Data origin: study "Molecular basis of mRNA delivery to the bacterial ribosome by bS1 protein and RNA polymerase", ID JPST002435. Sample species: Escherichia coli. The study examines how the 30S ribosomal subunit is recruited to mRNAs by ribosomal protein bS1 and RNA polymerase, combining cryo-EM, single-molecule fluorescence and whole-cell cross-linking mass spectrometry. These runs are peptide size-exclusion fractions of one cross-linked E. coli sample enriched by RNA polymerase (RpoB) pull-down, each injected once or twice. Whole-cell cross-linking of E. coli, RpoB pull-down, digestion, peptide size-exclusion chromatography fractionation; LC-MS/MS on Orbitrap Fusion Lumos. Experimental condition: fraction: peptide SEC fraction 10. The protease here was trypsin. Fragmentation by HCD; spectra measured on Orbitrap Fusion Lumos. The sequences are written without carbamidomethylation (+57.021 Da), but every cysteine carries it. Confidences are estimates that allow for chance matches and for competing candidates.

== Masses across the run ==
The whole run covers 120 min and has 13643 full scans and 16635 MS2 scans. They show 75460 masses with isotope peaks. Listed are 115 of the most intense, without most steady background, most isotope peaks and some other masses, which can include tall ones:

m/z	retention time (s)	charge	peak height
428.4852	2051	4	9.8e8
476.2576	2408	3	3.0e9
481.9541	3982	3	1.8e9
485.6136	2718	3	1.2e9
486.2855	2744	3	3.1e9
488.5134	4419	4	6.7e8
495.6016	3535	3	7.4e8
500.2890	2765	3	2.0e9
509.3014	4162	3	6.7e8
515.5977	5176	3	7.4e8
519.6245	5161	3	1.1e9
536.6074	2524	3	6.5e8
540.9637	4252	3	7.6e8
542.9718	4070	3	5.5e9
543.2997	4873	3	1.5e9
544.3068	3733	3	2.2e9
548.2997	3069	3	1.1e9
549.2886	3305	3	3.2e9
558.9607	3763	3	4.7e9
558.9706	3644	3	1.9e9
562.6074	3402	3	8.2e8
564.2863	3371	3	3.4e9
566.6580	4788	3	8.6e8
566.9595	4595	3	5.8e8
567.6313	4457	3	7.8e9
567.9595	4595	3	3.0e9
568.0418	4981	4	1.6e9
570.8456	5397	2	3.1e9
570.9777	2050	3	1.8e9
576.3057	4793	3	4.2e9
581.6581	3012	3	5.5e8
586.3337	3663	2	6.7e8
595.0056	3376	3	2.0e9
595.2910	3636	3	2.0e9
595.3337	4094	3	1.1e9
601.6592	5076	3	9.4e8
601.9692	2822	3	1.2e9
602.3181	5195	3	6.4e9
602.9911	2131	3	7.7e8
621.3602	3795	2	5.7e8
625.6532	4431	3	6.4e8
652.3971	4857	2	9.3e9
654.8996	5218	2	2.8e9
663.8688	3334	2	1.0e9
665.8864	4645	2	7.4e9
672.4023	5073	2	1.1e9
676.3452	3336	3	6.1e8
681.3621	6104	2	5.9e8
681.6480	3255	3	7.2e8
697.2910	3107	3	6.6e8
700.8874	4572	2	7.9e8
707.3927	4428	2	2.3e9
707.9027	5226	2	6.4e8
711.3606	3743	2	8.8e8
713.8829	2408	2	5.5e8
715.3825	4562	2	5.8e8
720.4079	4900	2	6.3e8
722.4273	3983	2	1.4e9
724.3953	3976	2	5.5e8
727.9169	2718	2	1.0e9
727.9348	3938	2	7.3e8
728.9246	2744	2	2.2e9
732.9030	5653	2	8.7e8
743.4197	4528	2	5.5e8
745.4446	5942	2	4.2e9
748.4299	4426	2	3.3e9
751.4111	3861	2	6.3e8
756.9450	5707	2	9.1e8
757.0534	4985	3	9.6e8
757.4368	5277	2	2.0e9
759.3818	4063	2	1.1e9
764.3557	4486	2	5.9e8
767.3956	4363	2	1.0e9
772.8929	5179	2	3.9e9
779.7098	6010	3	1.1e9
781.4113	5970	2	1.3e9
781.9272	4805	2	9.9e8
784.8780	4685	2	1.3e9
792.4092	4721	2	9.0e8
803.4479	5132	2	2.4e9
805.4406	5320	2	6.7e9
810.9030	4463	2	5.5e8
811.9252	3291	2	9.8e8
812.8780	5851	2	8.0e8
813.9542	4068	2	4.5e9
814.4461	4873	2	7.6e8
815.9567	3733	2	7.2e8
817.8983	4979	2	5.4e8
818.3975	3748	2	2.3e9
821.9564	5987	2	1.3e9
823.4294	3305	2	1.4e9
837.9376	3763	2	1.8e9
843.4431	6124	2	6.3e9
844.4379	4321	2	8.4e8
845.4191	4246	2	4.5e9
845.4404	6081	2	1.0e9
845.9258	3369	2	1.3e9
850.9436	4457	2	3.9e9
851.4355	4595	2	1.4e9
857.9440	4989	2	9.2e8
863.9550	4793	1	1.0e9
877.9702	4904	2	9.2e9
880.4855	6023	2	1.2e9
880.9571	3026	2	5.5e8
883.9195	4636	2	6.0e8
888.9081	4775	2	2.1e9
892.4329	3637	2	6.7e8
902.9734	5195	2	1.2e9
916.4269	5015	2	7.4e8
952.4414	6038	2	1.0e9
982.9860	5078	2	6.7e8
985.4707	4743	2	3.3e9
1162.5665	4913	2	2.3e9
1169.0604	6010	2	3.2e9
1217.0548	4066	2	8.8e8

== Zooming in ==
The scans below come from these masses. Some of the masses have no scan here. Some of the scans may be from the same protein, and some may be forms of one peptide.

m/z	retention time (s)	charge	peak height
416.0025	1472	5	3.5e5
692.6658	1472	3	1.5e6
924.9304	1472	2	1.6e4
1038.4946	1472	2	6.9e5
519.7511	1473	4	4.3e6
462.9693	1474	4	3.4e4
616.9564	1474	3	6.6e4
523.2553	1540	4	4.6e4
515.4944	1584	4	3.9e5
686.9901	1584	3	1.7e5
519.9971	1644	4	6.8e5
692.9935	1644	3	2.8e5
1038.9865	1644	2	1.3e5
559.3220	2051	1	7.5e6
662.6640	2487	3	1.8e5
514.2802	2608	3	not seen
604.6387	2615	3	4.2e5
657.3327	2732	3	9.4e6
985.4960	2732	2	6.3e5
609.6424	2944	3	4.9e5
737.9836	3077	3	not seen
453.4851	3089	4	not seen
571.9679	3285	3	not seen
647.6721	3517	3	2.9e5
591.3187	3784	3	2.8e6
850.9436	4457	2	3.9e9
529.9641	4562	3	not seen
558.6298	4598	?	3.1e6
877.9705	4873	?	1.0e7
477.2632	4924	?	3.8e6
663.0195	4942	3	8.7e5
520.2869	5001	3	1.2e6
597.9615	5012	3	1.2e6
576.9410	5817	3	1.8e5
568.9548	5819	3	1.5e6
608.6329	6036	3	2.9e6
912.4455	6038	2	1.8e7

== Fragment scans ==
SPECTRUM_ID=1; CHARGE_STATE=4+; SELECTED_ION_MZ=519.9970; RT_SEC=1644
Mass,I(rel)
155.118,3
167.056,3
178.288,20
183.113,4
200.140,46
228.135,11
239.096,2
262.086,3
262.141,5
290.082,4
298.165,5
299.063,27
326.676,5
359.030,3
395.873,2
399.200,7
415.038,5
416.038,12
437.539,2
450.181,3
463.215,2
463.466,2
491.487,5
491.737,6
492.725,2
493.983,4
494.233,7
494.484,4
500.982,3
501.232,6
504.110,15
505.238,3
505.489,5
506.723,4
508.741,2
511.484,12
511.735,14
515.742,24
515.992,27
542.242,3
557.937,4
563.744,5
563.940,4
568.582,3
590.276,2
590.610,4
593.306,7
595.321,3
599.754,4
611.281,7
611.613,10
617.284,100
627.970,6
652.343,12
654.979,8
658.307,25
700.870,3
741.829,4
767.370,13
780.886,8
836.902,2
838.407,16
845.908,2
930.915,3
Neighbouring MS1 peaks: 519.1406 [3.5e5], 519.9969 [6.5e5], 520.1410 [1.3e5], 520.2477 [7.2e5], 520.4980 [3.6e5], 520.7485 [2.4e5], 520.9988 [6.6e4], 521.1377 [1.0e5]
Assigned peaks:
- 262.141: y2
- 399.200: y3
- 595.321: y5
- 298.165: y5(2+)
- 652.343: y6
- 326.676: y6(2+)
- 767.370: y7
- 838.407: y8
- 593.306: y11(2+)
- 395.873: y11(3+)
- 700.870: y13(2+)
- 780.886: y14(2+)
- 563.940: y15(3+)
- 617.284: y16(3+)
- 463.215: y16(4+)
- 654.979: y17(3+)
- 491.487: y17(4+)
- 228.135: b2
- 563.744: b9(2+)
- 437.539: b11(3+)
- 741.829: b13(2+)
- 611.281: b10-H2O(2+)
- 200.140: a2
- 515.742: parent-NH3(4+)
- 262.086: internal CE-CO
- 290.082: internal CE
- 463.466: y16(4+) iso1
- 491.737: y17(4+) iso1
- 515.992: parent-NH3(4+) iso1
Candidate peptides:
* NICECSKPHIAN[Deamidated]GPVHDK	high, 99%

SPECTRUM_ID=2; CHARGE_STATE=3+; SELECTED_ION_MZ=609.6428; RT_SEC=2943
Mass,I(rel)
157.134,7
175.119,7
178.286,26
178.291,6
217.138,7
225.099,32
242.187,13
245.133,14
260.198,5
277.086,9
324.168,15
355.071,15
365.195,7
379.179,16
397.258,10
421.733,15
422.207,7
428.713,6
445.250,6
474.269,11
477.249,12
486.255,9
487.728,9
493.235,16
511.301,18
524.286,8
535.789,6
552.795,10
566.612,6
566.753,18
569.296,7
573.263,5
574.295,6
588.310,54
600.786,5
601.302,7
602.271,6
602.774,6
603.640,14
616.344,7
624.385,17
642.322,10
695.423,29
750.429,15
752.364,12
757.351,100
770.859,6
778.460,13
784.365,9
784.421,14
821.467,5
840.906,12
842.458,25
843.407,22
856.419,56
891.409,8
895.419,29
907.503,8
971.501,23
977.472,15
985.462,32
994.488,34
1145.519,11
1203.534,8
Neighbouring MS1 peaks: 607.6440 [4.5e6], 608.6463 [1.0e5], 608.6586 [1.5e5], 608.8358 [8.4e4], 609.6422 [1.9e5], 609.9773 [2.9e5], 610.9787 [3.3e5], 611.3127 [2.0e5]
Assigned peaks:
- 260.198: y2
- 397.258: y3
- 511.301: y4
- 624.385: y5
- 695.423: y6
- 842.458: y7
- 421.733: y7(2+)
- 971.501: y8
- 486.255: y8(2+)
- 535.789: y9(2+)
- 642.322: b6
- 757.351: b7
- 379.179: b7(2+)
- 856.419: b8
- 428.713: b8(2+)
- 985.462: b9
- 493.235: b9(2+)
- 566.753: b10(2+)
- 1203.534: b11
- 602.271: b11(2+)
- 784.365: b14(2+)
- 840.906: b15(2+)
- 242.187: y2-H2O
- 778.460: y7-CH4SO
- 907.503: y8-CH4SO
- 477.249: y8-H2O(2+)
- 588.310: parent-CH4SO(3+)
- 603.640: parent-H2O(3+)
- 277.086: internal EM[Oxidation]
- 365.195: internal INH
- 602.774: b11(2+) iso1
Candidate peptides:
* RPVSSDDVEM[Oxidation]AINHIK	high, 99%

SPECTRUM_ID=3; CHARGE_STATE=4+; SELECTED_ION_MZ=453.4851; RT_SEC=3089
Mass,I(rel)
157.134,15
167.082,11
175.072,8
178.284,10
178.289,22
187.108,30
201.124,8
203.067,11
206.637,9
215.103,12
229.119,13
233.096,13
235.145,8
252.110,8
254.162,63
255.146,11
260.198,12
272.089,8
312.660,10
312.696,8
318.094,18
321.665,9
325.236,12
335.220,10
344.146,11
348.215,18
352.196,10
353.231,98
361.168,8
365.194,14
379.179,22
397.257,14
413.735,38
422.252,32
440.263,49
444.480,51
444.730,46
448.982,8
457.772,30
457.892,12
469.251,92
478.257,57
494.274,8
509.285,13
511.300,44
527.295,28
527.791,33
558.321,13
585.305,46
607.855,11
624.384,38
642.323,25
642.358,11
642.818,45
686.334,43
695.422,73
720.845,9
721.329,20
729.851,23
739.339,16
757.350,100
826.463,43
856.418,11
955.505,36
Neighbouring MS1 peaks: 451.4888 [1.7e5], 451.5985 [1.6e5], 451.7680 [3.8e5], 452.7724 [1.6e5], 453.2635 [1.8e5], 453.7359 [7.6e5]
Compared with scan 2, this peptide measures about 16.00 Da lighter. The peaks in common include that scan's b7, b7(2+), b8, y2, y3, y4, y5 and y6. Shifted by that mass, divided by the ion's charge: that scan's y7 to 826.463, y7(2+) to 413.735, y8 to 955.505, y8(2+) to 478.257, y9(2+) to 527.791.
Assigned peaks:
- 260.198: y2
- 397.257: y3
- 511.300: y4
- 624.384: y5
- 312.696: y5(2+)
- 695.422: y6
- 348.215: y6(2+)
- 826.463: y7
- 413.735: y7(2+)
- 955.505: y8
- 478.257: y8(2+)
- 527.791: y9(2+)
- 352.196: y9(3+)
- 585.305: y10(2+)
- 642.818: y11(2+)
- 686.334: y12(2+)
- 457.892: y12(3+)
- 729.851: y13(2+)
- 254.162: b2
- 353.231: b3
- 440.263: b4
- 527.295: b5
- 642.323: b6
- 321.665: b6(2+)
- 757.350: b7
- 379.179: b7(2+)
- 856.418: b8
- 494.274: y4-NH3
- 469.251: y8-H2O(2+)
- 720.845: y13-H2O(2+)
- 335.220: b3-H2O
- 422.252: b4-H2O
- 509.285: b5-H2O
- 255.146: b5-H2O(2+)
- 312.660: b6-H2O(2+)
- 739.339: b7-H2O
- 325.236: a3
- 448.982: parent-H2O(4+)
- 175.072: internal SS
- 187.108: internal VS
- 201.124: internal VE-CO
- 203.067: internal SD
- 215.103: internal DV
- 229.119: internal VE
- 252.110: internal NH
- 318.094: internal SDD
- 344.146: internal DVE
- 365.194: internal INH
Candidate peptides:
* RPVSSDDVEMAINHIK	high, 99%

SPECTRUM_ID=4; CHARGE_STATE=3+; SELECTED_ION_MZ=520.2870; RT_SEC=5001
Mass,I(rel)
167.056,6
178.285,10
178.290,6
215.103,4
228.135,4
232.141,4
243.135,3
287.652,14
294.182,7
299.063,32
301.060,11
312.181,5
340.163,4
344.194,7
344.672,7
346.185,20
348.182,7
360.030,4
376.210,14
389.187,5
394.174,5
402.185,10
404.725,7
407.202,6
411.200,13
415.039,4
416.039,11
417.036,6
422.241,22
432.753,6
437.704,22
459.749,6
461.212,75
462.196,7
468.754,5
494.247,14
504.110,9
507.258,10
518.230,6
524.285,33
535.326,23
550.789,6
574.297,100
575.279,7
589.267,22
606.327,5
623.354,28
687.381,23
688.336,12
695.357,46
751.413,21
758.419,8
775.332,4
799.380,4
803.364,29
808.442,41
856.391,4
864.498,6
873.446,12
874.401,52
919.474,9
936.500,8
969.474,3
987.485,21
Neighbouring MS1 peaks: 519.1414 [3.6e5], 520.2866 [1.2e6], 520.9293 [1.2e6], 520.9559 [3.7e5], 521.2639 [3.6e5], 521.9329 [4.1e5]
Assigned peaks:
- 294.182: y2
- 422.241: y4
- 535.326: y5
- 695.357: y6
- 348.182: y6(2+)
- 808.442: y7
- 404.725: y7(2+)
- 936.500: y8
- 468.754: y8(2+)
- 340.163: b3
- 411.200: b4
- 524.285: b5
- 623.354: b6
- 751.413: b7
- 864.498: b8
- 919.474: y8-NH3
- 394.174: b4-NH3
- 507.258: b5-NH3
- 606.327: b6-NH3
- 402.185: internal QLC
Candidate peptides:
* NPQALVQLCLGAFK	high, 99%
Apparently also in the isolation window: M[Oxidation]LQEAVDALLDNGR, 3+, precursor 520.93. Ions: y2 232.141, y3 346.185, b3 389.187, y4 461.212, b4 518.230, y5 574.297, b5 589.267, y6 687.381, b6 688.336, y7 758.419, b7 803.364, y8 873.446, b8 874.401, b9 987.485

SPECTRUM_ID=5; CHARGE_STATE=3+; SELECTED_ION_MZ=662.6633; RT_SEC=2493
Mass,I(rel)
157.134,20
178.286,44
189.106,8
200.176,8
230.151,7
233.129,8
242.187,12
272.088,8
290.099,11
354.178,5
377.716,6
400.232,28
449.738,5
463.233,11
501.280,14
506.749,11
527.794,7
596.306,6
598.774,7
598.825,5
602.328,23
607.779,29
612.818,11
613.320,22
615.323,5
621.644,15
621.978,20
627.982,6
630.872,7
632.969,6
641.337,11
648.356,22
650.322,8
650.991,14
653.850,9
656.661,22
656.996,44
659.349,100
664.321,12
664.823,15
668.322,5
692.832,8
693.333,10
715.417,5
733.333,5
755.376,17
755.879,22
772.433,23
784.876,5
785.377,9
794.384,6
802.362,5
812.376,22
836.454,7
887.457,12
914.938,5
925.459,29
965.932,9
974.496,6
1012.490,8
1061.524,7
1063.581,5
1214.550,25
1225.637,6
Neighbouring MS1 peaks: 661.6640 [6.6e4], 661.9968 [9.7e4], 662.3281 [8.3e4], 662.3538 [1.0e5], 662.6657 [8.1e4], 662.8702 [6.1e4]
Assigned peaks:
- 400.232: y4
- 501.280: y5
- 602.328: y6
- 659.349: y7
- 772.433: y8
- 887.457: y9
- 974.496: y10
- 1061.524: y11
- 668.322: b6
- 812.376: b8
- 925.459: b9
- 463.233: b9(2+)
- 1012.490: b10
- 506.749: b10(2+)
- 1214.550: b12
- 607.779: b12(2+)
- 664.321: b13(2+)
- 692.832: b14(2+)
- 641.337: y7-H2O
- 377.716: y8-H2O(2+)
- 598.774: b12-H2O(2+)
- 784.876: b16-H2O(2+)
- 656.661: parent-H2O(3+)
- 272.088: internal SSD-H2O
- 290.099: internal SSD
- 656.996: parent-H2O(3+) iso1
- 664.823: b13(2+) iso1
- 693.333: b14(2+) iso1
- 785.377: b16-H2O(2+) iso1
Candidate peptides:
* AM[Oxidation]LHAQSGISSDIGTTPGAR	high, 99%

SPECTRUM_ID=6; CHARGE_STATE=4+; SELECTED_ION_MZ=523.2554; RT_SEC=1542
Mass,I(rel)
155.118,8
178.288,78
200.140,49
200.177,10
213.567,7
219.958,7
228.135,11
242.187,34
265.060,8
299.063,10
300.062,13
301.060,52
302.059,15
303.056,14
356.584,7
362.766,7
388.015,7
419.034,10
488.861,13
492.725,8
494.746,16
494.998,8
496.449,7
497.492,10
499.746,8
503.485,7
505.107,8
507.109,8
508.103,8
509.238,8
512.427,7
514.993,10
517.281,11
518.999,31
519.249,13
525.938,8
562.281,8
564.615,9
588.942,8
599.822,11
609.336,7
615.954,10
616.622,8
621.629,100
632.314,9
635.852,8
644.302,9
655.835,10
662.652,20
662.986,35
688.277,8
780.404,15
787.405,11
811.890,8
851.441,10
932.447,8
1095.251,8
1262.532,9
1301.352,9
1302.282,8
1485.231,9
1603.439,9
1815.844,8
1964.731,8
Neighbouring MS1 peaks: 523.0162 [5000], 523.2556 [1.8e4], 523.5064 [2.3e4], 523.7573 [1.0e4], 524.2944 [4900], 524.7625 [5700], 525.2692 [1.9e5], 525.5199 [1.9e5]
Assigned peaks: nothing assigned
Candidate peptides: unidentified

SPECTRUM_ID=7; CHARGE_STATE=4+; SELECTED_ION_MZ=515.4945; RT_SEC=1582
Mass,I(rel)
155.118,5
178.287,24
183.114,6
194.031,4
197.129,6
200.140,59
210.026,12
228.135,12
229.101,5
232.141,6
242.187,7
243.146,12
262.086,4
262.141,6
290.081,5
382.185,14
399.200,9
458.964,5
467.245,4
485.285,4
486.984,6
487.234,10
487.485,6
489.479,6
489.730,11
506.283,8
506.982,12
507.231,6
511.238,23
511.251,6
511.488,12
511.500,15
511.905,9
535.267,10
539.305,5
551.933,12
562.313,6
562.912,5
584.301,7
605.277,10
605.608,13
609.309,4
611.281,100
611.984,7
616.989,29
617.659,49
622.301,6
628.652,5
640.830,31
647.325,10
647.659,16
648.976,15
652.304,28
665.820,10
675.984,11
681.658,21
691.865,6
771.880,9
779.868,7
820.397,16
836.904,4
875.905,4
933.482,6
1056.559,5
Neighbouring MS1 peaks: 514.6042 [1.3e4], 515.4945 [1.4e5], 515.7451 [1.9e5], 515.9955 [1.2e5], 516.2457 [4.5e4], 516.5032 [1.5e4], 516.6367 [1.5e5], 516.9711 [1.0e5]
Relative to scan 1, this peptide measures about 18.01 Da lighter. Recurring here: scan 1's b2, y2 and y3. Moved by the same mass, divided by the ion's charge: scan 1's y8 to 820.397, y11(2+) to 584.301, y13(2+) to 691.865, y14(2+) to 771.880, y16(3+) to 611.281.
Assigned peaks:
- 262.141: y2
- 399.200: y3
- 820.397: y8
- 933.482: y9
- 467.245: y9(2+)
- 584.301: y11(2+)
- 691.865: y13(2+)
- 771.880: y14(2+)
- 611.281: y16(3+)
- 648.976: y17(3+)
- 486.984: y17(4+)
- 228.135: b2
- 200.140: a2
- 511.238: parent-NH3(4+)
- 487.234: y17(4+) iso1
- 487.485: y17(4+) iso2
- 511.488: parent-NH3(4+) iso1
Candidate peptides:
* NICECSKPHIAN[Ammonia-loss]GPVHDK	medium, 70%

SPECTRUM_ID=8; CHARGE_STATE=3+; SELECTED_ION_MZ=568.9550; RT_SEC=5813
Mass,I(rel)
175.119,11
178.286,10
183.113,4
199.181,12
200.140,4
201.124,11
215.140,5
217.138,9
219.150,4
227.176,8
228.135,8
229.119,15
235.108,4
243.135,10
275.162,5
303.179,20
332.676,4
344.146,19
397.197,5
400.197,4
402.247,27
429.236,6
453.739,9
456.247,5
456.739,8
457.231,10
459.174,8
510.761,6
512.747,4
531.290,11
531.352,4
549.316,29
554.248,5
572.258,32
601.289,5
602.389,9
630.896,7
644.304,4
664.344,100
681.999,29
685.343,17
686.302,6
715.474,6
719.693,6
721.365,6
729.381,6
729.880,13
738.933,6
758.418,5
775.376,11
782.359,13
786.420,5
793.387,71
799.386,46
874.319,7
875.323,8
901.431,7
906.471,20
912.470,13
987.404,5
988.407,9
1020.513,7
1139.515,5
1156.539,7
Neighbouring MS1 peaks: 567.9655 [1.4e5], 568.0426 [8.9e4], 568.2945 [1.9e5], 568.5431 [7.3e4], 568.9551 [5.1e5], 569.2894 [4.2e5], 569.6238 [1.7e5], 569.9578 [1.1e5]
Assigned peaks:
- 175.119: y1
- 303.179: y2
- 402.247: y3
- 549.316: y4
- 275.162: y4(2+)
- 664.344: y5
- 332.676: y5(2+)
- 793.387: y6
- 397.197: y6(2+)
- 906.471: y7
- 453.739: y7(2+)
- 1020.513: y8
- 510.761: y8(2+)
- 229.119: b2
- 344.146: b3
- 457.231: b4
- 572.258: b5
- 685.343: b6
- 799.386: b7
- 912.470: b8
- 1156.539: b10
- 775.376: y6-H2O
- 554.248: b5-H2O
- 782.359: b7-NH3
- 1139.515: b10-NH3
- 201.124: a2
- 429.236: a4
- 200.140: internal LN-CO
- 215.140: internal LE-CO
- 228.135: internal LN
- 243.135: internal LE
- 456.247: internal IDLN
- 459.174: internal DDID
Candidate peptides:
* IDDIDLNLEDFVQR	high, 99%

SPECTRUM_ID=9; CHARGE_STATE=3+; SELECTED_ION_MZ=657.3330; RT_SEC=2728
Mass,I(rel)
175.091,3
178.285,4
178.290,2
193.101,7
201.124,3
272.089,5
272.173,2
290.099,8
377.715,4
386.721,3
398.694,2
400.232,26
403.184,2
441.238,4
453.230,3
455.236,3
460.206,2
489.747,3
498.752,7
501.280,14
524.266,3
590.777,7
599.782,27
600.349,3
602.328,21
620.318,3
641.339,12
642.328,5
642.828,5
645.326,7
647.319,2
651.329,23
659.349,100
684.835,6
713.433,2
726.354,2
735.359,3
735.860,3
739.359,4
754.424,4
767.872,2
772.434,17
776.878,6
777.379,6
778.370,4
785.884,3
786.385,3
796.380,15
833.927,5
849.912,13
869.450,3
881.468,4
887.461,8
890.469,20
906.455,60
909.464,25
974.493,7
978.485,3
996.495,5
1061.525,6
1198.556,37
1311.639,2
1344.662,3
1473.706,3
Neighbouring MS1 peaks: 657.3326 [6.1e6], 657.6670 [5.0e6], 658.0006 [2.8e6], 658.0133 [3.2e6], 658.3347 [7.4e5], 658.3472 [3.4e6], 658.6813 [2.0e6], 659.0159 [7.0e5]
Against scan 5, this peptide measures about 15.99 Da lighter. Shared peaks include scan 5's y4, y5, y6, y7, y8, y9, y10 and y11. Shifted by that mass, divided by the ion's charge: scan 5's b8 to 796.380, b9 to 909.464, b9(2+) to 455.236, b10 to 996.495, b10(2+) to 498.752.
Assigned peaks:
- 400.232: y4
- 501.280: y5
- 602.328: y6
- 659.349: y7
- 772.434: y8
- 386.721: y8(2+)
- 887.461: y9
- 974.493: y10
- 1061.525: y11
- 453.230: b4
- 524.266: b5
- 739.359: b7
- 796.380: b8
- 398.694: b8(2+)
- 909.464: b9
- 455.236: b9(2+)
- 996.495: b10
- 498.752: b10(2+)
- 1198.556: b12
- 599.782: b12(2+)
- 1311.639: b13
- 684.835: b14(2+)
- 735.359: b15(2+)
- 785.884: b16(2+)
- 641.339: y7-H2O
- 642.328: y7-NH3
- 754.424: y8-H2O
- 377.715: y8-H2O(2+)
- 869.450: y9-H2O
- 778.370: b8-H2O
- 978.485: b10-H2O
- 489.747: b10-H2O(2+)
- 590.777: b12-H2O(2+)
- 647.319: b13-H2O(2+)
- 726.354: b15-H2O(2+)
- 776.878: b16-H2O(2+)
- 175.091: a2
- 881.468: a9
- 651.329: parent-H2O(3+)
- 201.124: internal IS
- 272.089: internal SSD-H2O
- 290.099: internal SSD
- 403.184: internal ISSD
- 735.860: b15(2+) iso1
- 777.379: b16-H2O(2+) iso1
- 786.385: b16(2+) iso1
Candidate peptides:
* AMLHAQSGISSDIGTTPGAR	high, 99%

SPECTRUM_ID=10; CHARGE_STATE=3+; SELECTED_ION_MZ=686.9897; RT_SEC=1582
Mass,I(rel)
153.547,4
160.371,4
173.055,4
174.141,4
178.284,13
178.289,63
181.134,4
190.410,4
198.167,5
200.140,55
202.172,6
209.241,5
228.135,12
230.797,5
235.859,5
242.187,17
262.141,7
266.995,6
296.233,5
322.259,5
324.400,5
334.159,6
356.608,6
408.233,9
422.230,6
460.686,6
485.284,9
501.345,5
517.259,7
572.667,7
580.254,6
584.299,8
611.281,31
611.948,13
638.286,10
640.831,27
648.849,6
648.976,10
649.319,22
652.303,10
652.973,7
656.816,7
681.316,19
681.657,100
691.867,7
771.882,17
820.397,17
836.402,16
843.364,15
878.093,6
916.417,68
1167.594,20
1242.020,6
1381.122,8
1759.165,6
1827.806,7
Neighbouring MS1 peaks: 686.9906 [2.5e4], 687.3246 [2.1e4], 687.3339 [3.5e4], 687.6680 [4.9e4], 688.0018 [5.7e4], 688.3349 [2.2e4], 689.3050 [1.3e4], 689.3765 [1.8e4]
Assigned peaks:
- 262.141: y2
- 820.397: y8
- 1167.594: y11
- 584.299: y11(2+)
- 691.867: y13(2+)
- 771.882: y14(2+)
- 836.402: y15(2+)
- 916.417: y16(2+)
- 648.976: y17(3+)
- 228.135: b2
- 611.281: b10-H2O(2+)
- 200.140: a2
- 681.316: parent-NH3(3+)
Candidate peptides:
* NICECSKPHIAN[Ammonia-loss]GPVHDK	very low, 35%

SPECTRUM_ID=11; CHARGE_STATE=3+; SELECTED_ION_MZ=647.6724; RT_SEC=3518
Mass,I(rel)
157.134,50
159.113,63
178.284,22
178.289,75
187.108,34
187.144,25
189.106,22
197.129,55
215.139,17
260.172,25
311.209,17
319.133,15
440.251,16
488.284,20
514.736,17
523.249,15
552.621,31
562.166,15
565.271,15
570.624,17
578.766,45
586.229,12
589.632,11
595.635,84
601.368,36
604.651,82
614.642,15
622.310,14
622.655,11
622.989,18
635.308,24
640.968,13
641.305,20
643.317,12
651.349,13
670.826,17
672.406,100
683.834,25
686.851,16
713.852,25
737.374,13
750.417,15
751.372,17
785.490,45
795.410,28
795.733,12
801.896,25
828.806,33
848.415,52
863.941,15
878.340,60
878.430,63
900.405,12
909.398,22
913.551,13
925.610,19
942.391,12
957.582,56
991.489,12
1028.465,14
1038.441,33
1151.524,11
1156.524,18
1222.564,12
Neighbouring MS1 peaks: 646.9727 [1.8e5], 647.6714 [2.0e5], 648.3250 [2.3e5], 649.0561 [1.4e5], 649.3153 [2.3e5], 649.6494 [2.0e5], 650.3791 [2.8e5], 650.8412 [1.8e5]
Assigned peaks: nothing assigned
Candidate peptides: unidentified

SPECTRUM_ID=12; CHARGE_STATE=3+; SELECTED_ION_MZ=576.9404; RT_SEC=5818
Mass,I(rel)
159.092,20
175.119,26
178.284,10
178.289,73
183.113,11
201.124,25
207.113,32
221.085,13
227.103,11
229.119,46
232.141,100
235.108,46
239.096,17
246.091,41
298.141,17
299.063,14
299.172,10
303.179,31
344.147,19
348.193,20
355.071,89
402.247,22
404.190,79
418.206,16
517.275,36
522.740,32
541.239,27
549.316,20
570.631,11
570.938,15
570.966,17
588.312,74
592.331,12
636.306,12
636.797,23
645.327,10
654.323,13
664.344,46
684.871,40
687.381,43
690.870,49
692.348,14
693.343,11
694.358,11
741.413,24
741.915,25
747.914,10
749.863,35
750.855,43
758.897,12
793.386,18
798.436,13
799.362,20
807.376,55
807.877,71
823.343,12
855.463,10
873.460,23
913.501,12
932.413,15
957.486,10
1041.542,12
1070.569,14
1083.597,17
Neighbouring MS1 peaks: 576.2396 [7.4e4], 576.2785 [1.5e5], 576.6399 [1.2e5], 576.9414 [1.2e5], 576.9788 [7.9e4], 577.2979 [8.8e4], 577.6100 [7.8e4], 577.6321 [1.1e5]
Against scan 8, this peptide measures about 23.96 Da heavier. Recurring here: that scan's b2, b3, y1, y2, y3, y4, y5 and y6. Moved by the same mass: that scan's b7 to 823.343.
Assigned peaks:
- 175.119: y1
- 303.179: y2
- 402.247: y3
- 549.316: y4
- 664.344: y5
- 793.386: y6
- 636.797: y10(2+)
- 693.343: y11(2+)
- 750.855: y12(2+)
- 229.119: b2
- 344.147: b3
- 823.343: b7
- 799.362: y13-H2O(2+)
- 201.124: a2
- 570.938: parent-H2O(3+)
Candidate peptides:
* IDDIDLNLEDFVQR with an aluminium ion in place of three protons (+23.958 Da) (unlocalised)	fairly high, 90%

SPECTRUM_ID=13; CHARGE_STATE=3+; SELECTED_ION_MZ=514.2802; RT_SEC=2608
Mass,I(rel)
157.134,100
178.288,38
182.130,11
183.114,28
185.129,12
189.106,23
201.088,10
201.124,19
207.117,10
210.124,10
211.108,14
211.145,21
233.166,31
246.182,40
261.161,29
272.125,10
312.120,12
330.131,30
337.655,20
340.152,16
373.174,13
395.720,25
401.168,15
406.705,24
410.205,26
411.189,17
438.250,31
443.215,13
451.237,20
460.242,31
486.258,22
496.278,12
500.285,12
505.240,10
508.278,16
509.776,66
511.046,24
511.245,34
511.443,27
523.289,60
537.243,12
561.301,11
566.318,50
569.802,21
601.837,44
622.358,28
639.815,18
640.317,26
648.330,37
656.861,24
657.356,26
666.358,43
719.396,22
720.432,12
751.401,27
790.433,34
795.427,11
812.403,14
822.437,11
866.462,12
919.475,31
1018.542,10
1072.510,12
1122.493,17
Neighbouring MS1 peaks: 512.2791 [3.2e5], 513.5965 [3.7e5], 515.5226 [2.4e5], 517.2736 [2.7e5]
Assigned peaks:
- 246.182: y2
- 719.396: y6
- 790.433: y7
- 395.720: y7(2+)
- 919.475: y8
- 460.242: y8(2+)
- 1018.542: y9
- 509.776: y9(2+)
- 566.318: y10(2+)
- 601.837: y11(2+)
- 657.356: y12(2+)
- 410.205: b4
- 523.289: b5
- 622.358: b6
- 751.401: b7
- 822.437: b8
- 648.330: b12(2+)
- 486.258: y4-H2O
- 451.237: y8-H2O(2+)
- 210.124: b2-H2O
- 211.108: b2-NH3
- 639.815: b12-NH3(2+)
- 508.278: parent-H2O(3+)
- 157.134: internal AL-CO
- 185.129: internal AL
- 201.088: internal EA
- 640.317: b12-NH3(2+) iso1
Candidate peptides:
* QVE[Dehydrated]ALVEASKEEVK	fairly high, 85%

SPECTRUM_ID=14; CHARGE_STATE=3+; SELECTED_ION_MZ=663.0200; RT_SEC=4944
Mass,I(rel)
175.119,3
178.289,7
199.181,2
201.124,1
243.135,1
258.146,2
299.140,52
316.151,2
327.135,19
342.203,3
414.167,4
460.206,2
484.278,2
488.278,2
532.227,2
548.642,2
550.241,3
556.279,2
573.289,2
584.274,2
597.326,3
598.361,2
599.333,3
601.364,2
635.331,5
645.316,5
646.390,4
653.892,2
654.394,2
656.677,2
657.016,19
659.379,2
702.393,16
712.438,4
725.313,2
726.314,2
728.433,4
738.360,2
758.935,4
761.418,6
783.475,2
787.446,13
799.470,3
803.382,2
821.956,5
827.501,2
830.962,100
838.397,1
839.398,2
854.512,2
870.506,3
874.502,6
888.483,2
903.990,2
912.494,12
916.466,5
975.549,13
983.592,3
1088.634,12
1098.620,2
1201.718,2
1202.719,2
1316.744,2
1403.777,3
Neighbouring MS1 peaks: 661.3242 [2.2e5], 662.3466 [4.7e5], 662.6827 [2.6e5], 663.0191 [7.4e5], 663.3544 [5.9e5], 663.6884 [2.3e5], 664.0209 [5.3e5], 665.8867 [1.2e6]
Assigned peaks:
- 175.119: y1
- 646.390: y5
- 761.418: y6
- 874.502: y7
- 975.549: y8
- 488.278: y8(2+)
- 1088.634: y9
- 1201.718: y10
- 601.364: y10(2+)
- 1316.744: y11
- 1403.777: y12
- 702.393: y12(2+)
- 758.935: y13(2+)
- 787.446: y14(2+)
- 830.962: y15(2+)
- 912.494: y16(2+)
- 327.135: b2
- 414.167: b3
- 584.274: b5
- 821.956: y15-H2O(2+)
- 299.140: a2
- 556.279: a5
- 657.016: parent-H2O(3+)
- 201.124: internal IS
- 258.146: internal SGI
- 316.151: internal ISD
- 342.203: internal DIL
- 1202.719: y10 iso1
Candidate peptides:
* YYSGISDILTLDETIKR	high, 99%

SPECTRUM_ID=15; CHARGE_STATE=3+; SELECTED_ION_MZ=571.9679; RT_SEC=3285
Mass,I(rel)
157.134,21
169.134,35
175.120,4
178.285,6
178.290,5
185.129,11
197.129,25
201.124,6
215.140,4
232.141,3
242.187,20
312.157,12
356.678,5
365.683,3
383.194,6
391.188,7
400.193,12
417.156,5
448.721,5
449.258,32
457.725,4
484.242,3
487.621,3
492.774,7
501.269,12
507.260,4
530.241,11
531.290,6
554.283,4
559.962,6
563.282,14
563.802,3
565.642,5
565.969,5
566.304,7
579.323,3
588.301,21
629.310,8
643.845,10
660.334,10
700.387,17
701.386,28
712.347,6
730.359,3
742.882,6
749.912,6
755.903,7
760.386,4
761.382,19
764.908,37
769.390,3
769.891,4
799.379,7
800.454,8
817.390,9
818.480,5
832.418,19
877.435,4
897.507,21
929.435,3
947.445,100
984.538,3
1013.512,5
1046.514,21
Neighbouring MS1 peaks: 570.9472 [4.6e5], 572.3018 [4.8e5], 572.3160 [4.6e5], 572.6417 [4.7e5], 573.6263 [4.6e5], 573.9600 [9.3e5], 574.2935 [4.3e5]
Assigned peaks:
- 501.269: y4
- 588.301: y5
- 701.386: y6
- 800.454: y7
- 897.507: y8
- 449.258: y8(2+)
- 984.538: y9
- 492.774: y9(2+)
- 417.156: b3
- 530.241: b4
- 629.310: b5
- 730.359: b6
- 817.390: b7
- 1013.512: b9
- 484.242: y4-NH3
- 712.347: b6-H2O
- 799.379: b7-H2O
- 565.969: parent-H2O(3+)
- 566.304: parent-H2O(3+) iso1
Candidate peptides:
* CQQIVTSPVLSPEQK	high, 99%

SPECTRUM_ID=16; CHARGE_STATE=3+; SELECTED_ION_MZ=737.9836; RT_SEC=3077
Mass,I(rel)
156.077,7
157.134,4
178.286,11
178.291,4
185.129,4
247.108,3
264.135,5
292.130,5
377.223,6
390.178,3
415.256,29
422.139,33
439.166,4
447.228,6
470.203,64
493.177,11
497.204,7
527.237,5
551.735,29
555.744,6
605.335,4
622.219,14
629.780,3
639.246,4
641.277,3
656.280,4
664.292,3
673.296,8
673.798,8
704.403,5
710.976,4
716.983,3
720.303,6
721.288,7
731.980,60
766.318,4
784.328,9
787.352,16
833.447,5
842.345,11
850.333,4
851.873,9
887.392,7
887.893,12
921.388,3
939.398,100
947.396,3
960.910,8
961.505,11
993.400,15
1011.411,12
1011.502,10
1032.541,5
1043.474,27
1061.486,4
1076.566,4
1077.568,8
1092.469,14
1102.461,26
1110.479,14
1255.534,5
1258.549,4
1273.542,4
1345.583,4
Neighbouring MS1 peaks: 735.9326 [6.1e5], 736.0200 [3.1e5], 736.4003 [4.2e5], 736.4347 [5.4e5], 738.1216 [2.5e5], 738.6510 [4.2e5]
Assigned peaks:
- 156.077: y1
- 390.178: y3
- 527.237: y4
- 656.280: y5
- 842.345: y7
- 939.398: y8
- 470.203: y8(2+)
- 1102.461: y9
- 551.735: y9(2+)
- 1258.549: y11
- 629.780: y11(2+)
- 1345.583: y12
- 673.296: y12(2+)
- 787.352: y14(2+)
- 851.873: y15(2+)
- 887.392: y16(2+)
- 960.910: y17(2+)
- 292.130: b2
- 439.166: b3
- 639.246: b5
- 1011.411: b9
- 1110.479: b10
- 1273.542: b11
- 921.388: y8-H2O
- 664.292: y12-H2O(2+)
- 422.139: b3-NH3
- 493.177: b4-NH3
- 622.219: b5-NH3
- 720.303: b6-H2O
- 721.288: b6-NH3
- 850.333: b7-NH3
- 993.400: b9-H2O
- 1092.469: b10-H2O
- 1255.534: b11-H2O
- 264.135: a2
- 731.980: parent-H2O(3+)
- 673.798: y12(2+) iso1
- 887.893: y16(2+) iso1
Candidate peptides:
* QYM[Oxidation]AEVESGVYPGEEHSFH	high, 99%

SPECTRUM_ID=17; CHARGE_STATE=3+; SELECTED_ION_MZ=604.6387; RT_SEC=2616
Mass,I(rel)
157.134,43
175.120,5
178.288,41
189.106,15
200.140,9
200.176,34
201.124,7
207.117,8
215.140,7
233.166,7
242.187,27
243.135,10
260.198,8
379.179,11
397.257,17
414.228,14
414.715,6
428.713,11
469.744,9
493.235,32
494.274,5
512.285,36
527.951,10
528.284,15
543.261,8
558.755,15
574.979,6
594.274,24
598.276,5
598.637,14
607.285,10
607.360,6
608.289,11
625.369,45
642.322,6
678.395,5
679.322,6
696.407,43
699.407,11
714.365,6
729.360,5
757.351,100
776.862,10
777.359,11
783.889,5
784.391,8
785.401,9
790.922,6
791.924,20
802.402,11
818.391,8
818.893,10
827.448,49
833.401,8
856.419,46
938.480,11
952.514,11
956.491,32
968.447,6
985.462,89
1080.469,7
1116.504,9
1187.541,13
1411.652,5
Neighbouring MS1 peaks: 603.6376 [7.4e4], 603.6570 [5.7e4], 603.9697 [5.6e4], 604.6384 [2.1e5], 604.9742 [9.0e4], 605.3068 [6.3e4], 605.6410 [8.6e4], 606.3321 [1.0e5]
Relative to scan 3, the neutral mass is about 0.98 Da heavier. Shared peaks include that scan's b6, b7, b7(2+), b8, y2 and y3. Moved by the same mass, divided by the ion's charge: that scan's y4 to 512.285, y5 to 625.369, y6 to 696.407, y7 to 827.448, y7(2+) to 414.228.
Assigned peaks:
- 260.198: y2
- 397.257: y3
- 512.285: y4
- 625.369: y5
- 696.407: y6
- 827.448: y7
- 414.228: y7(2+)
- 956.491: y8
- 528.284: y9(2+)
- 642.322: b6
- 757.351: b7
- 379.179: b7(2+)
- 856.419: b8
- 428.713: b8(2+)
- 985.462: b9
- 493.235: b9(2+)
- 1116.504: b10
- 558.755: b10(2+)
- 1187.541: b11
- 594.274: b11(2+)
- 776.862: b14(2+)
- 833.401: b15(2+)
- 242.187: y2-H2O
- 494.274: y4-H2O
- 938.480: y8-H2O
- 469.744: y8-H2O(2+)
- 729.360: a7
- 598.637: parent-H2O(3+)
- 777.359: b14(2+) iso1
Candidate peptides:
* RPVSSDDVEMAIN[Deamidated]HIK	high, 99%

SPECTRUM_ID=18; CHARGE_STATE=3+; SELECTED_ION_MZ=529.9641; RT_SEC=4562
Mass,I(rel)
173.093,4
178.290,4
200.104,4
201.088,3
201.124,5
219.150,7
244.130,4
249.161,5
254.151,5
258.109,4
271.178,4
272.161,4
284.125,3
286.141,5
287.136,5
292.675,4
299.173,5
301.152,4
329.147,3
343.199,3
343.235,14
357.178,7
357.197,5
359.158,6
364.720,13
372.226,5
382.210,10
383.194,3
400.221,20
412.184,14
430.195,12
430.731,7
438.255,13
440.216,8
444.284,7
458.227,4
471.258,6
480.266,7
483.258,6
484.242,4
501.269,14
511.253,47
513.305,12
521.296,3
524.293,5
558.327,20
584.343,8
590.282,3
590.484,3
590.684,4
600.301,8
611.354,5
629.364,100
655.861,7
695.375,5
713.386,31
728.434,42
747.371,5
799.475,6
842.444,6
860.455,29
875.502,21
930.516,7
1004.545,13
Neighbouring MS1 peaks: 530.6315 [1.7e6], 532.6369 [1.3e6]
Assigned peaks:
- 343.235: y3
- 444.284: y4
- 558.327: y5
- 629.364: y6
- 728.434: y7
- 364.720: y7(2+)
- 875.502: y8
- 438.255: y8(2+)
- 1004.545: y9
- 201.124: b2
- 272.161: b3
- 400.221: b4
- 513.305: b5
- 584.343: b6
- 713.386: b7
- 860.455: b8
- 611.354: y6-H2O
- 254.151: b3-H2O
- 382.210: b4-H2O
- 383.194: b4-NH3
- 695.375: b7-H2O
- 842.444: b8-H2O
- 372.226: a4
- 524.293: parent-NH3(3+)
- 173.093: internal AE-CO
- 200.104: internal AQ
- 201.088: internal AE
- 287.136: internal SAQ
Candidate peptides:
* ISAQLAEFVANTPVK	high, 99%

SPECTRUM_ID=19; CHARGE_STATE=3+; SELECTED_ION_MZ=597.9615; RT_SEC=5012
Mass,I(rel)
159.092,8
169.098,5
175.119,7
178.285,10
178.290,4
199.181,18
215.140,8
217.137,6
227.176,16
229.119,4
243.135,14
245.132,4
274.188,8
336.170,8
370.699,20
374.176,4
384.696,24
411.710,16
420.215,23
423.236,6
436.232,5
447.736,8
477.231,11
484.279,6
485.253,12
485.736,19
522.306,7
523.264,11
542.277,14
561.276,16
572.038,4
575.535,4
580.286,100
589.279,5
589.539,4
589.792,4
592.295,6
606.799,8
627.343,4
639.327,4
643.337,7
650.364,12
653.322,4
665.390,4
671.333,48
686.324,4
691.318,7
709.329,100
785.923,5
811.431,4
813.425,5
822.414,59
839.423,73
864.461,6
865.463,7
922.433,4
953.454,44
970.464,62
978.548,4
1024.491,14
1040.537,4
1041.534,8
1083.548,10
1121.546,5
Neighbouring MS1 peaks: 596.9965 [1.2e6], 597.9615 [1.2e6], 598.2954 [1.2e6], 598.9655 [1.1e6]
Assigned peaks:
- 175.119: y1
- 436.232: y3
- 523.264: y4
- 580.286: y5
- 709.329: y6
- 822.414: y7
- 411.710: y7(2+)
- 953.454: y8
- 477.231: y8(2+)
- 1024.491: y9
- 1121.546: y10
- 561.276: y10(2+)
- 485.253: b4
- 671.333: b5
- 336.170: b5(2+)
- 384.696: b6(2+)
- 839.423: b7
- 420.215: b7(2+)
- 970.464: b8
- 485.736: b8(2+)
- 1083.548: b9
- 542.277: b9(2+)
- 606.799: b10(2+)
- 691.318: y6-H2O
- 653.322: b5-H2O
- 643.337: a5
- 811.431: a7
- 169.098: internal PA
- 215.140: internal LE-CO
- 217.137: internal ML-CO
- 243.135: internal LE
- 245.132: internal ML
- 374.176: internal MLE
- 159.092: immonium W
Candidate peptides:
* HSLFWPAMLEGSNFR	high, 99%

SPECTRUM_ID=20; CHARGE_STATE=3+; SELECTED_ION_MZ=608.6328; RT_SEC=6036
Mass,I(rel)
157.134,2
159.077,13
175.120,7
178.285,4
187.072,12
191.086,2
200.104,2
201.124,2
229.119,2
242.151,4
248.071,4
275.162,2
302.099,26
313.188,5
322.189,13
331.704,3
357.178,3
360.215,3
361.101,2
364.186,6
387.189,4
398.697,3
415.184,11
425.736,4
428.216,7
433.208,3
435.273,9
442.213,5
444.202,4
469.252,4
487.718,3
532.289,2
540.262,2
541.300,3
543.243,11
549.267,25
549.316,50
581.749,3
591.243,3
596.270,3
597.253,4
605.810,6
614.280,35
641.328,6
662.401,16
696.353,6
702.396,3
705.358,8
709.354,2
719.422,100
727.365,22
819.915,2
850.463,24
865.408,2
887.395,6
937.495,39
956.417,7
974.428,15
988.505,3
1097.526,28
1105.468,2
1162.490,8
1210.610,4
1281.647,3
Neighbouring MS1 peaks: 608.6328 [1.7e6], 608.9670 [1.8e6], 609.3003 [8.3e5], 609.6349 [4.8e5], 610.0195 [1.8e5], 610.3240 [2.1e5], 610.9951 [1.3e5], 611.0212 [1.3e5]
Assigned peaks:
- 175.120: y1
- 322.189: y2
- 435.273: y3
- 549.316: y4
- 275.162: y4(2+)
- 662.401: y5
- 331.704: y5(2+)
- 719.422: y6
- 360.215: y6(2+)
- 850.463: y7
- 425.736: y7(2+)
- 937.495: y8
- 469.252: y8(2+)
- 1097.526: y9
- 549.267: y9(2+)
- 1210.610: y10
- 605.810: y10(2+)
- 1281.647: y11
- 641.328: y11(2+)
- 705.358: y12(2+)
- 187.072: b2
- 302.099: b3
- 415.184: b4
- 543.243: b5
- 614.280: b6
- 727.365: b7
- 887.395: b8
- 974.428: b9
- 1105.468: b10
- 1162.490: b11
- 532.289: y4-NH3
- 702.396: y6-NH3
- 540.262: y9-H2O(2+)
- 696.353: y12-H2O(2+)
- 596.270: b6-H2O
- 597.253: b6-NH3
- 709.354: b7-H2O
- 956.417: b9-H2O
- 159.077: a2
- 387.189: a4
- 200.104: internal QA
- 201.124: internal DL-CO
- 229.119: internal DL
- 242.151: internal LQ
- 248.071: internal CS
- 313.188: internal LQA
- 357.178: internal DLQ
- 428.216: internal ADLQ
Candidate peptides:
* DADLQAICSMGINLFR	high, 99%

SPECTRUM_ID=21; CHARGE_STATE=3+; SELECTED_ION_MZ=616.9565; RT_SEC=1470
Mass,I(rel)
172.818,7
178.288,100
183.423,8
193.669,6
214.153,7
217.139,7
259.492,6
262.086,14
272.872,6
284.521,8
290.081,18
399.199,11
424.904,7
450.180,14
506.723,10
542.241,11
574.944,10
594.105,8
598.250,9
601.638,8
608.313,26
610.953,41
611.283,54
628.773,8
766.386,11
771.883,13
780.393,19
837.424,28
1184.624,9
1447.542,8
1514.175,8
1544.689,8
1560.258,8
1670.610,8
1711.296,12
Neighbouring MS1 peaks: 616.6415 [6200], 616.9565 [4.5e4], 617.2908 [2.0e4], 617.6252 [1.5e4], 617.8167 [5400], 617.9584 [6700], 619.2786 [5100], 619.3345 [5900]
Assigned peaks:
- 399.199: y3
- 766.386: y7
- 837.424: y8
- 1184.624: y11
- 780.393: y14(2+)
- 290.081: b2
- 450.180: b7(2+)
- 506.723: b8(2+)
- 542.241: b9(2+)
- 771.883: y14-NH3(2+)
- 262.086: a2
- 610.953: parent-H2O(3+)
- 611.283: parent-NH3(3+)
Candidate peptides:
* CECSKPHIANGPVHDK	fairly high, 90%

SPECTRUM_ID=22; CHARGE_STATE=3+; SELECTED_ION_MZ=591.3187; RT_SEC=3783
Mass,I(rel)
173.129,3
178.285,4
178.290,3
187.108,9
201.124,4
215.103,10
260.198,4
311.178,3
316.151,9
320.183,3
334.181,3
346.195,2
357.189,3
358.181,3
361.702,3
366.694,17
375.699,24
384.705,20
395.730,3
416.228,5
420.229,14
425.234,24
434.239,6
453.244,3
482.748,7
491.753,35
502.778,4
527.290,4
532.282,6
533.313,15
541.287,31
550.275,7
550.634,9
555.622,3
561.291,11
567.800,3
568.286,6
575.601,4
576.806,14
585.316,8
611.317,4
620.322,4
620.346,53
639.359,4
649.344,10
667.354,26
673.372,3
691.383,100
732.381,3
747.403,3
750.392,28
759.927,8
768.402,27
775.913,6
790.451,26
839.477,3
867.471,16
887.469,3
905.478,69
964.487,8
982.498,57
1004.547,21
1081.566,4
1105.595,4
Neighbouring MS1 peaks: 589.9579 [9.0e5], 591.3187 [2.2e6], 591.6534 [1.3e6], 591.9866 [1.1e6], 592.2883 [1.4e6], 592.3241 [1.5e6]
Assigned peaks:
- 260.198: y2
- 420.229: y3
- 533.313: y4
- 620.346: y5
- 691.383: y6
- 346.195: y6(2+)
- 790.451: y7
- 395.730: y7(2+)
- 905.478: y8
- 453.244: y8(2+)
- 1004.547: y9
- 502.778: y9(2+)
- 1105.595: y10
- 357.189: b3
- 568.286: b5
- 667.354: b6
- 334.181: b6(2+)
- 768.402: b7
- 384.705: b7(2+)
- 867.471: b8
- 434.239: b8(2+)
- 982.498: b9
- 491.753: b9(2+)
- 1081.566: b10
- 541.287: b10(2+)
- 576.806: b11(2+)
- 620.322: b12(2+)
- 673.372: y6-H2O
- 887.469: y8-H2O
- 550.275: b5-H2O
- 649.344: b6-H2O
- 750.392: b7-H2O
- 375.699: b7-H2O(2+)
- 425.234: b8-H2O(2+)
- 964.487: b9-H2O
- 482.748: b9-H2O(2+)
- 532.282: b10-H2O(2+)
- 567.800: b11-H2O(2+)
- 611.317: b12-H2O(2+)
- 639.359: a6
- 839.477: a8
- 585.316: parent-H2O(3+)
- 173.129: internal VT-CO
- 187.108: internal VD-CO
- 201.124: internal VT
- 215.103: internal VD
- 316.151: internal TVD
Candidate peptides:
* EARPNVTVDVASLCLK	high, 99%

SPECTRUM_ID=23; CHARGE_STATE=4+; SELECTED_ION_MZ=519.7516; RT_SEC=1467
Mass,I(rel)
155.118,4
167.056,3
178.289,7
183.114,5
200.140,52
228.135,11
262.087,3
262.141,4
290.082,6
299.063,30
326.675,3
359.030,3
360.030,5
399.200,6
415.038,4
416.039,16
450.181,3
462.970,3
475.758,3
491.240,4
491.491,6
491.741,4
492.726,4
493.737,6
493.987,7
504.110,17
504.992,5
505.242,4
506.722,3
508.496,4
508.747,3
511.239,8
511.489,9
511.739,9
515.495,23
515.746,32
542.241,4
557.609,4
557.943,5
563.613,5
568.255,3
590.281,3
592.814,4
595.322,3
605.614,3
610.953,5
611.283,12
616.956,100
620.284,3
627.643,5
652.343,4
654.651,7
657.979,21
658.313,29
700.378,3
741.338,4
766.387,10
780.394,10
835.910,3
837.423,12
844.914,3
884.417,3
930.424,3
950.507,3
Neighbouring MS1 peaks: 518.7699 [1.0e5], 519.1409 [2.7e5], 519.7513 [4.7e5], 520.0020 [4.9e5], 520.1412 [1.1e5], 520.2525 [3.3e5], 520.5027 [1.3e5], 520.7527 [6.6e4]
Relative to scan 1, the neutral mass is about 0.98 Da lighter. The peaks in common include scan 1's b2, y2, y3, y5, y6 and y6(2+). Shifted by that mass, divided by the ion's charge: that scan's b13(2+) to 741.338, y7 to 766.387, y8 to 837.423, y11(2+) to 592.814, y13(2+) to 700.378.
Assigned peaks:
- 262.141: y2
- 399.200: y3
- 595.322: y5
- 652.343: y6
- 326.675: y6(2+)
- 766.387: y7
- 837.423: y8
- 950.507: y9
- 475.758: y9(2+)
- 592.814: y11(2+)
- 700.378: y13(2+)
- 780.394: y14(2+)
- 844.914: y15(2+)
- 563.613: y15(3+)
- 616.956: y16(3+)
- 462.970: y16(4+)
- 654.651: y17(3+)
- 491.240: y17(4+)
- 228.135: b2
- 620.284: b10(2+)
- 741.338: b13(2+)
- 835.910: y15-H2O(2+)
- 611.283: b10-H2O(2+)
- 200.140: a2
- 515.495: parent-NH3(4+)
- 262.087: internal CE-CO
- 290.082: internal CE
- 491.491: y17(4+) iso1
- 491.741: y17(4+) iso2
- 515.746: parent-NH3(4+) iso1
Candidate peptides:
* NICECSKPHIANGPVHDK	high, 99%

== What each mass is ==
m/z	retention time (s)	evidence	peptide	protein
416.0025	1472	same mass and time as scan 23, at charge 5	NICECSKPHIANGPVHDK	yjjI
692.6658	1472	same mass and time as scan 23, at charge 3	NICECSKPHIANGPVHDK	yjjI
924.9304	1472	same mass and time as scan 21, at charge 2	CECSKPHIANGPVHDK	yjjI
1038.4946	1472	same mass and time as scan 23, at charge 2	NICECSKPHIANGPVHDK	yjjI
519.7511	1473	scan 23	NICECSKPHIANGPVHDK	yjjI
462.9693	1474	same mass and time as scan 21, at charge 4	CECSKPHIANGPVHDK	yjjI
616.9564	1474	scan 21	CECSKPHIANGPVHDK	yjjI
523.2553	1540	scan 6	unknown	-
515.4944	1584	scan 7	NICECSKPHIAN[Ammonia-loss]GPVHDK (uncertain)	yjjI, if the peptide is right
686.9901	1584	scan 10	NICECSKPHIAN[Ammonia-loss]GPVHDK (only a guess)	yjjI, if the peptide is right
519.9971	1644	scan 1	NICECSKPHIAN[Deamidated]GPVHDK	yjjI
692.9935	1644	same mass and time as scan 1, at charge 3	NICECSKPHIAN[Deamidated]GPVHDK	yjjI
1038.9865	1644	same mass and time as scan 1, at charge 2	NICECSKPHIAN[Deamidated]GPVHDK	yjjI
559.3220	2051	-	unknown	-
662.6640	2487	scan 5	AM[Oxidation]LHAQSGISSDIGTTPGAR	yjjI
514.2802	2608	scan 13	QVE[Dehydrated]ALVEASKEEVK	metG
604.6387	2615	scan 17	RPVSSDDVEMAIN[Deamidated]HIK	nrdR
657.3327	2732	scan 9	AMLHAQSGISSDIGTTPGAR	yjjI
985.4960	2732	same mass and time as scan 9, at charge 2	AMLHAQSGISSDIGTTPGAR	yjjI
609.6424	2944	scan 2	RPVSSDDVEM[Oxidation]AINHIK	nrdR
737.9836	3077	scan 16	QYM[Oxidation]AEVESGVYPGEEHSFH	panB
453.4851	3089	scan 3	RPVSSDDVEMAINHIK	nrdR
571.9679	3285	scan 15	CQQIVTSPVLSPEQK	yjjI
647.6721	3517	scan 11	unknown	-
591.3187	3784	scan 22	EARPNVTVDVASLCLK	proA
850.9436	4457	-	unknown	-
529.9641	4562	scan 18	ISAQLAEFVANTPVK	yjjI
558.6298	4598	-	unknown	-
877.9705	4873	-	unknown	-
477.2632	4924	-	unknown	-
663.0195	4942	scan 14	YYSGISDILTLDETIKR	yjjI
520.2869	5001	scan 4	NPQALVQLCLGAFK	yjjI
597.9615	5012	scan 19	HSLFWPAMLEGSNFR	metG
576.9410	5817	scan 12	IDDIDLNLEDFVQR, carrying an aluminium ion in place of three protons (+23.958 Da) at an undetermined site	metG
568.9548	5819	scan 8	IDDIDLNLEDFVQR	metG
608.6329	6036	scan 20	DADLQAICSMGINLFR	metG
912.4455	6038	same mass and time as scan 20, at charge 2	DADLQAICSMGINLFR	metG

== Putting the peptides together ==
- Scans 1, 4, 5, 9, 14, 15, 18, 21 and 23: 7 peptides of Uncharacterized protein YjjI (yjjI, P37342). These scans cover residues 13-27, 207-224, 352-366, 373-392 and 415-445 of its 516 residues. Scans 7 and 10 may belong here too.
- Scans 8, 12, 13, 19 and 20: 4 peptides of Methionine--tRNA ligase (metG, P00959). These scans cover residues 302-316, 368-381, 471-486 and 539-552 of its 677 residues.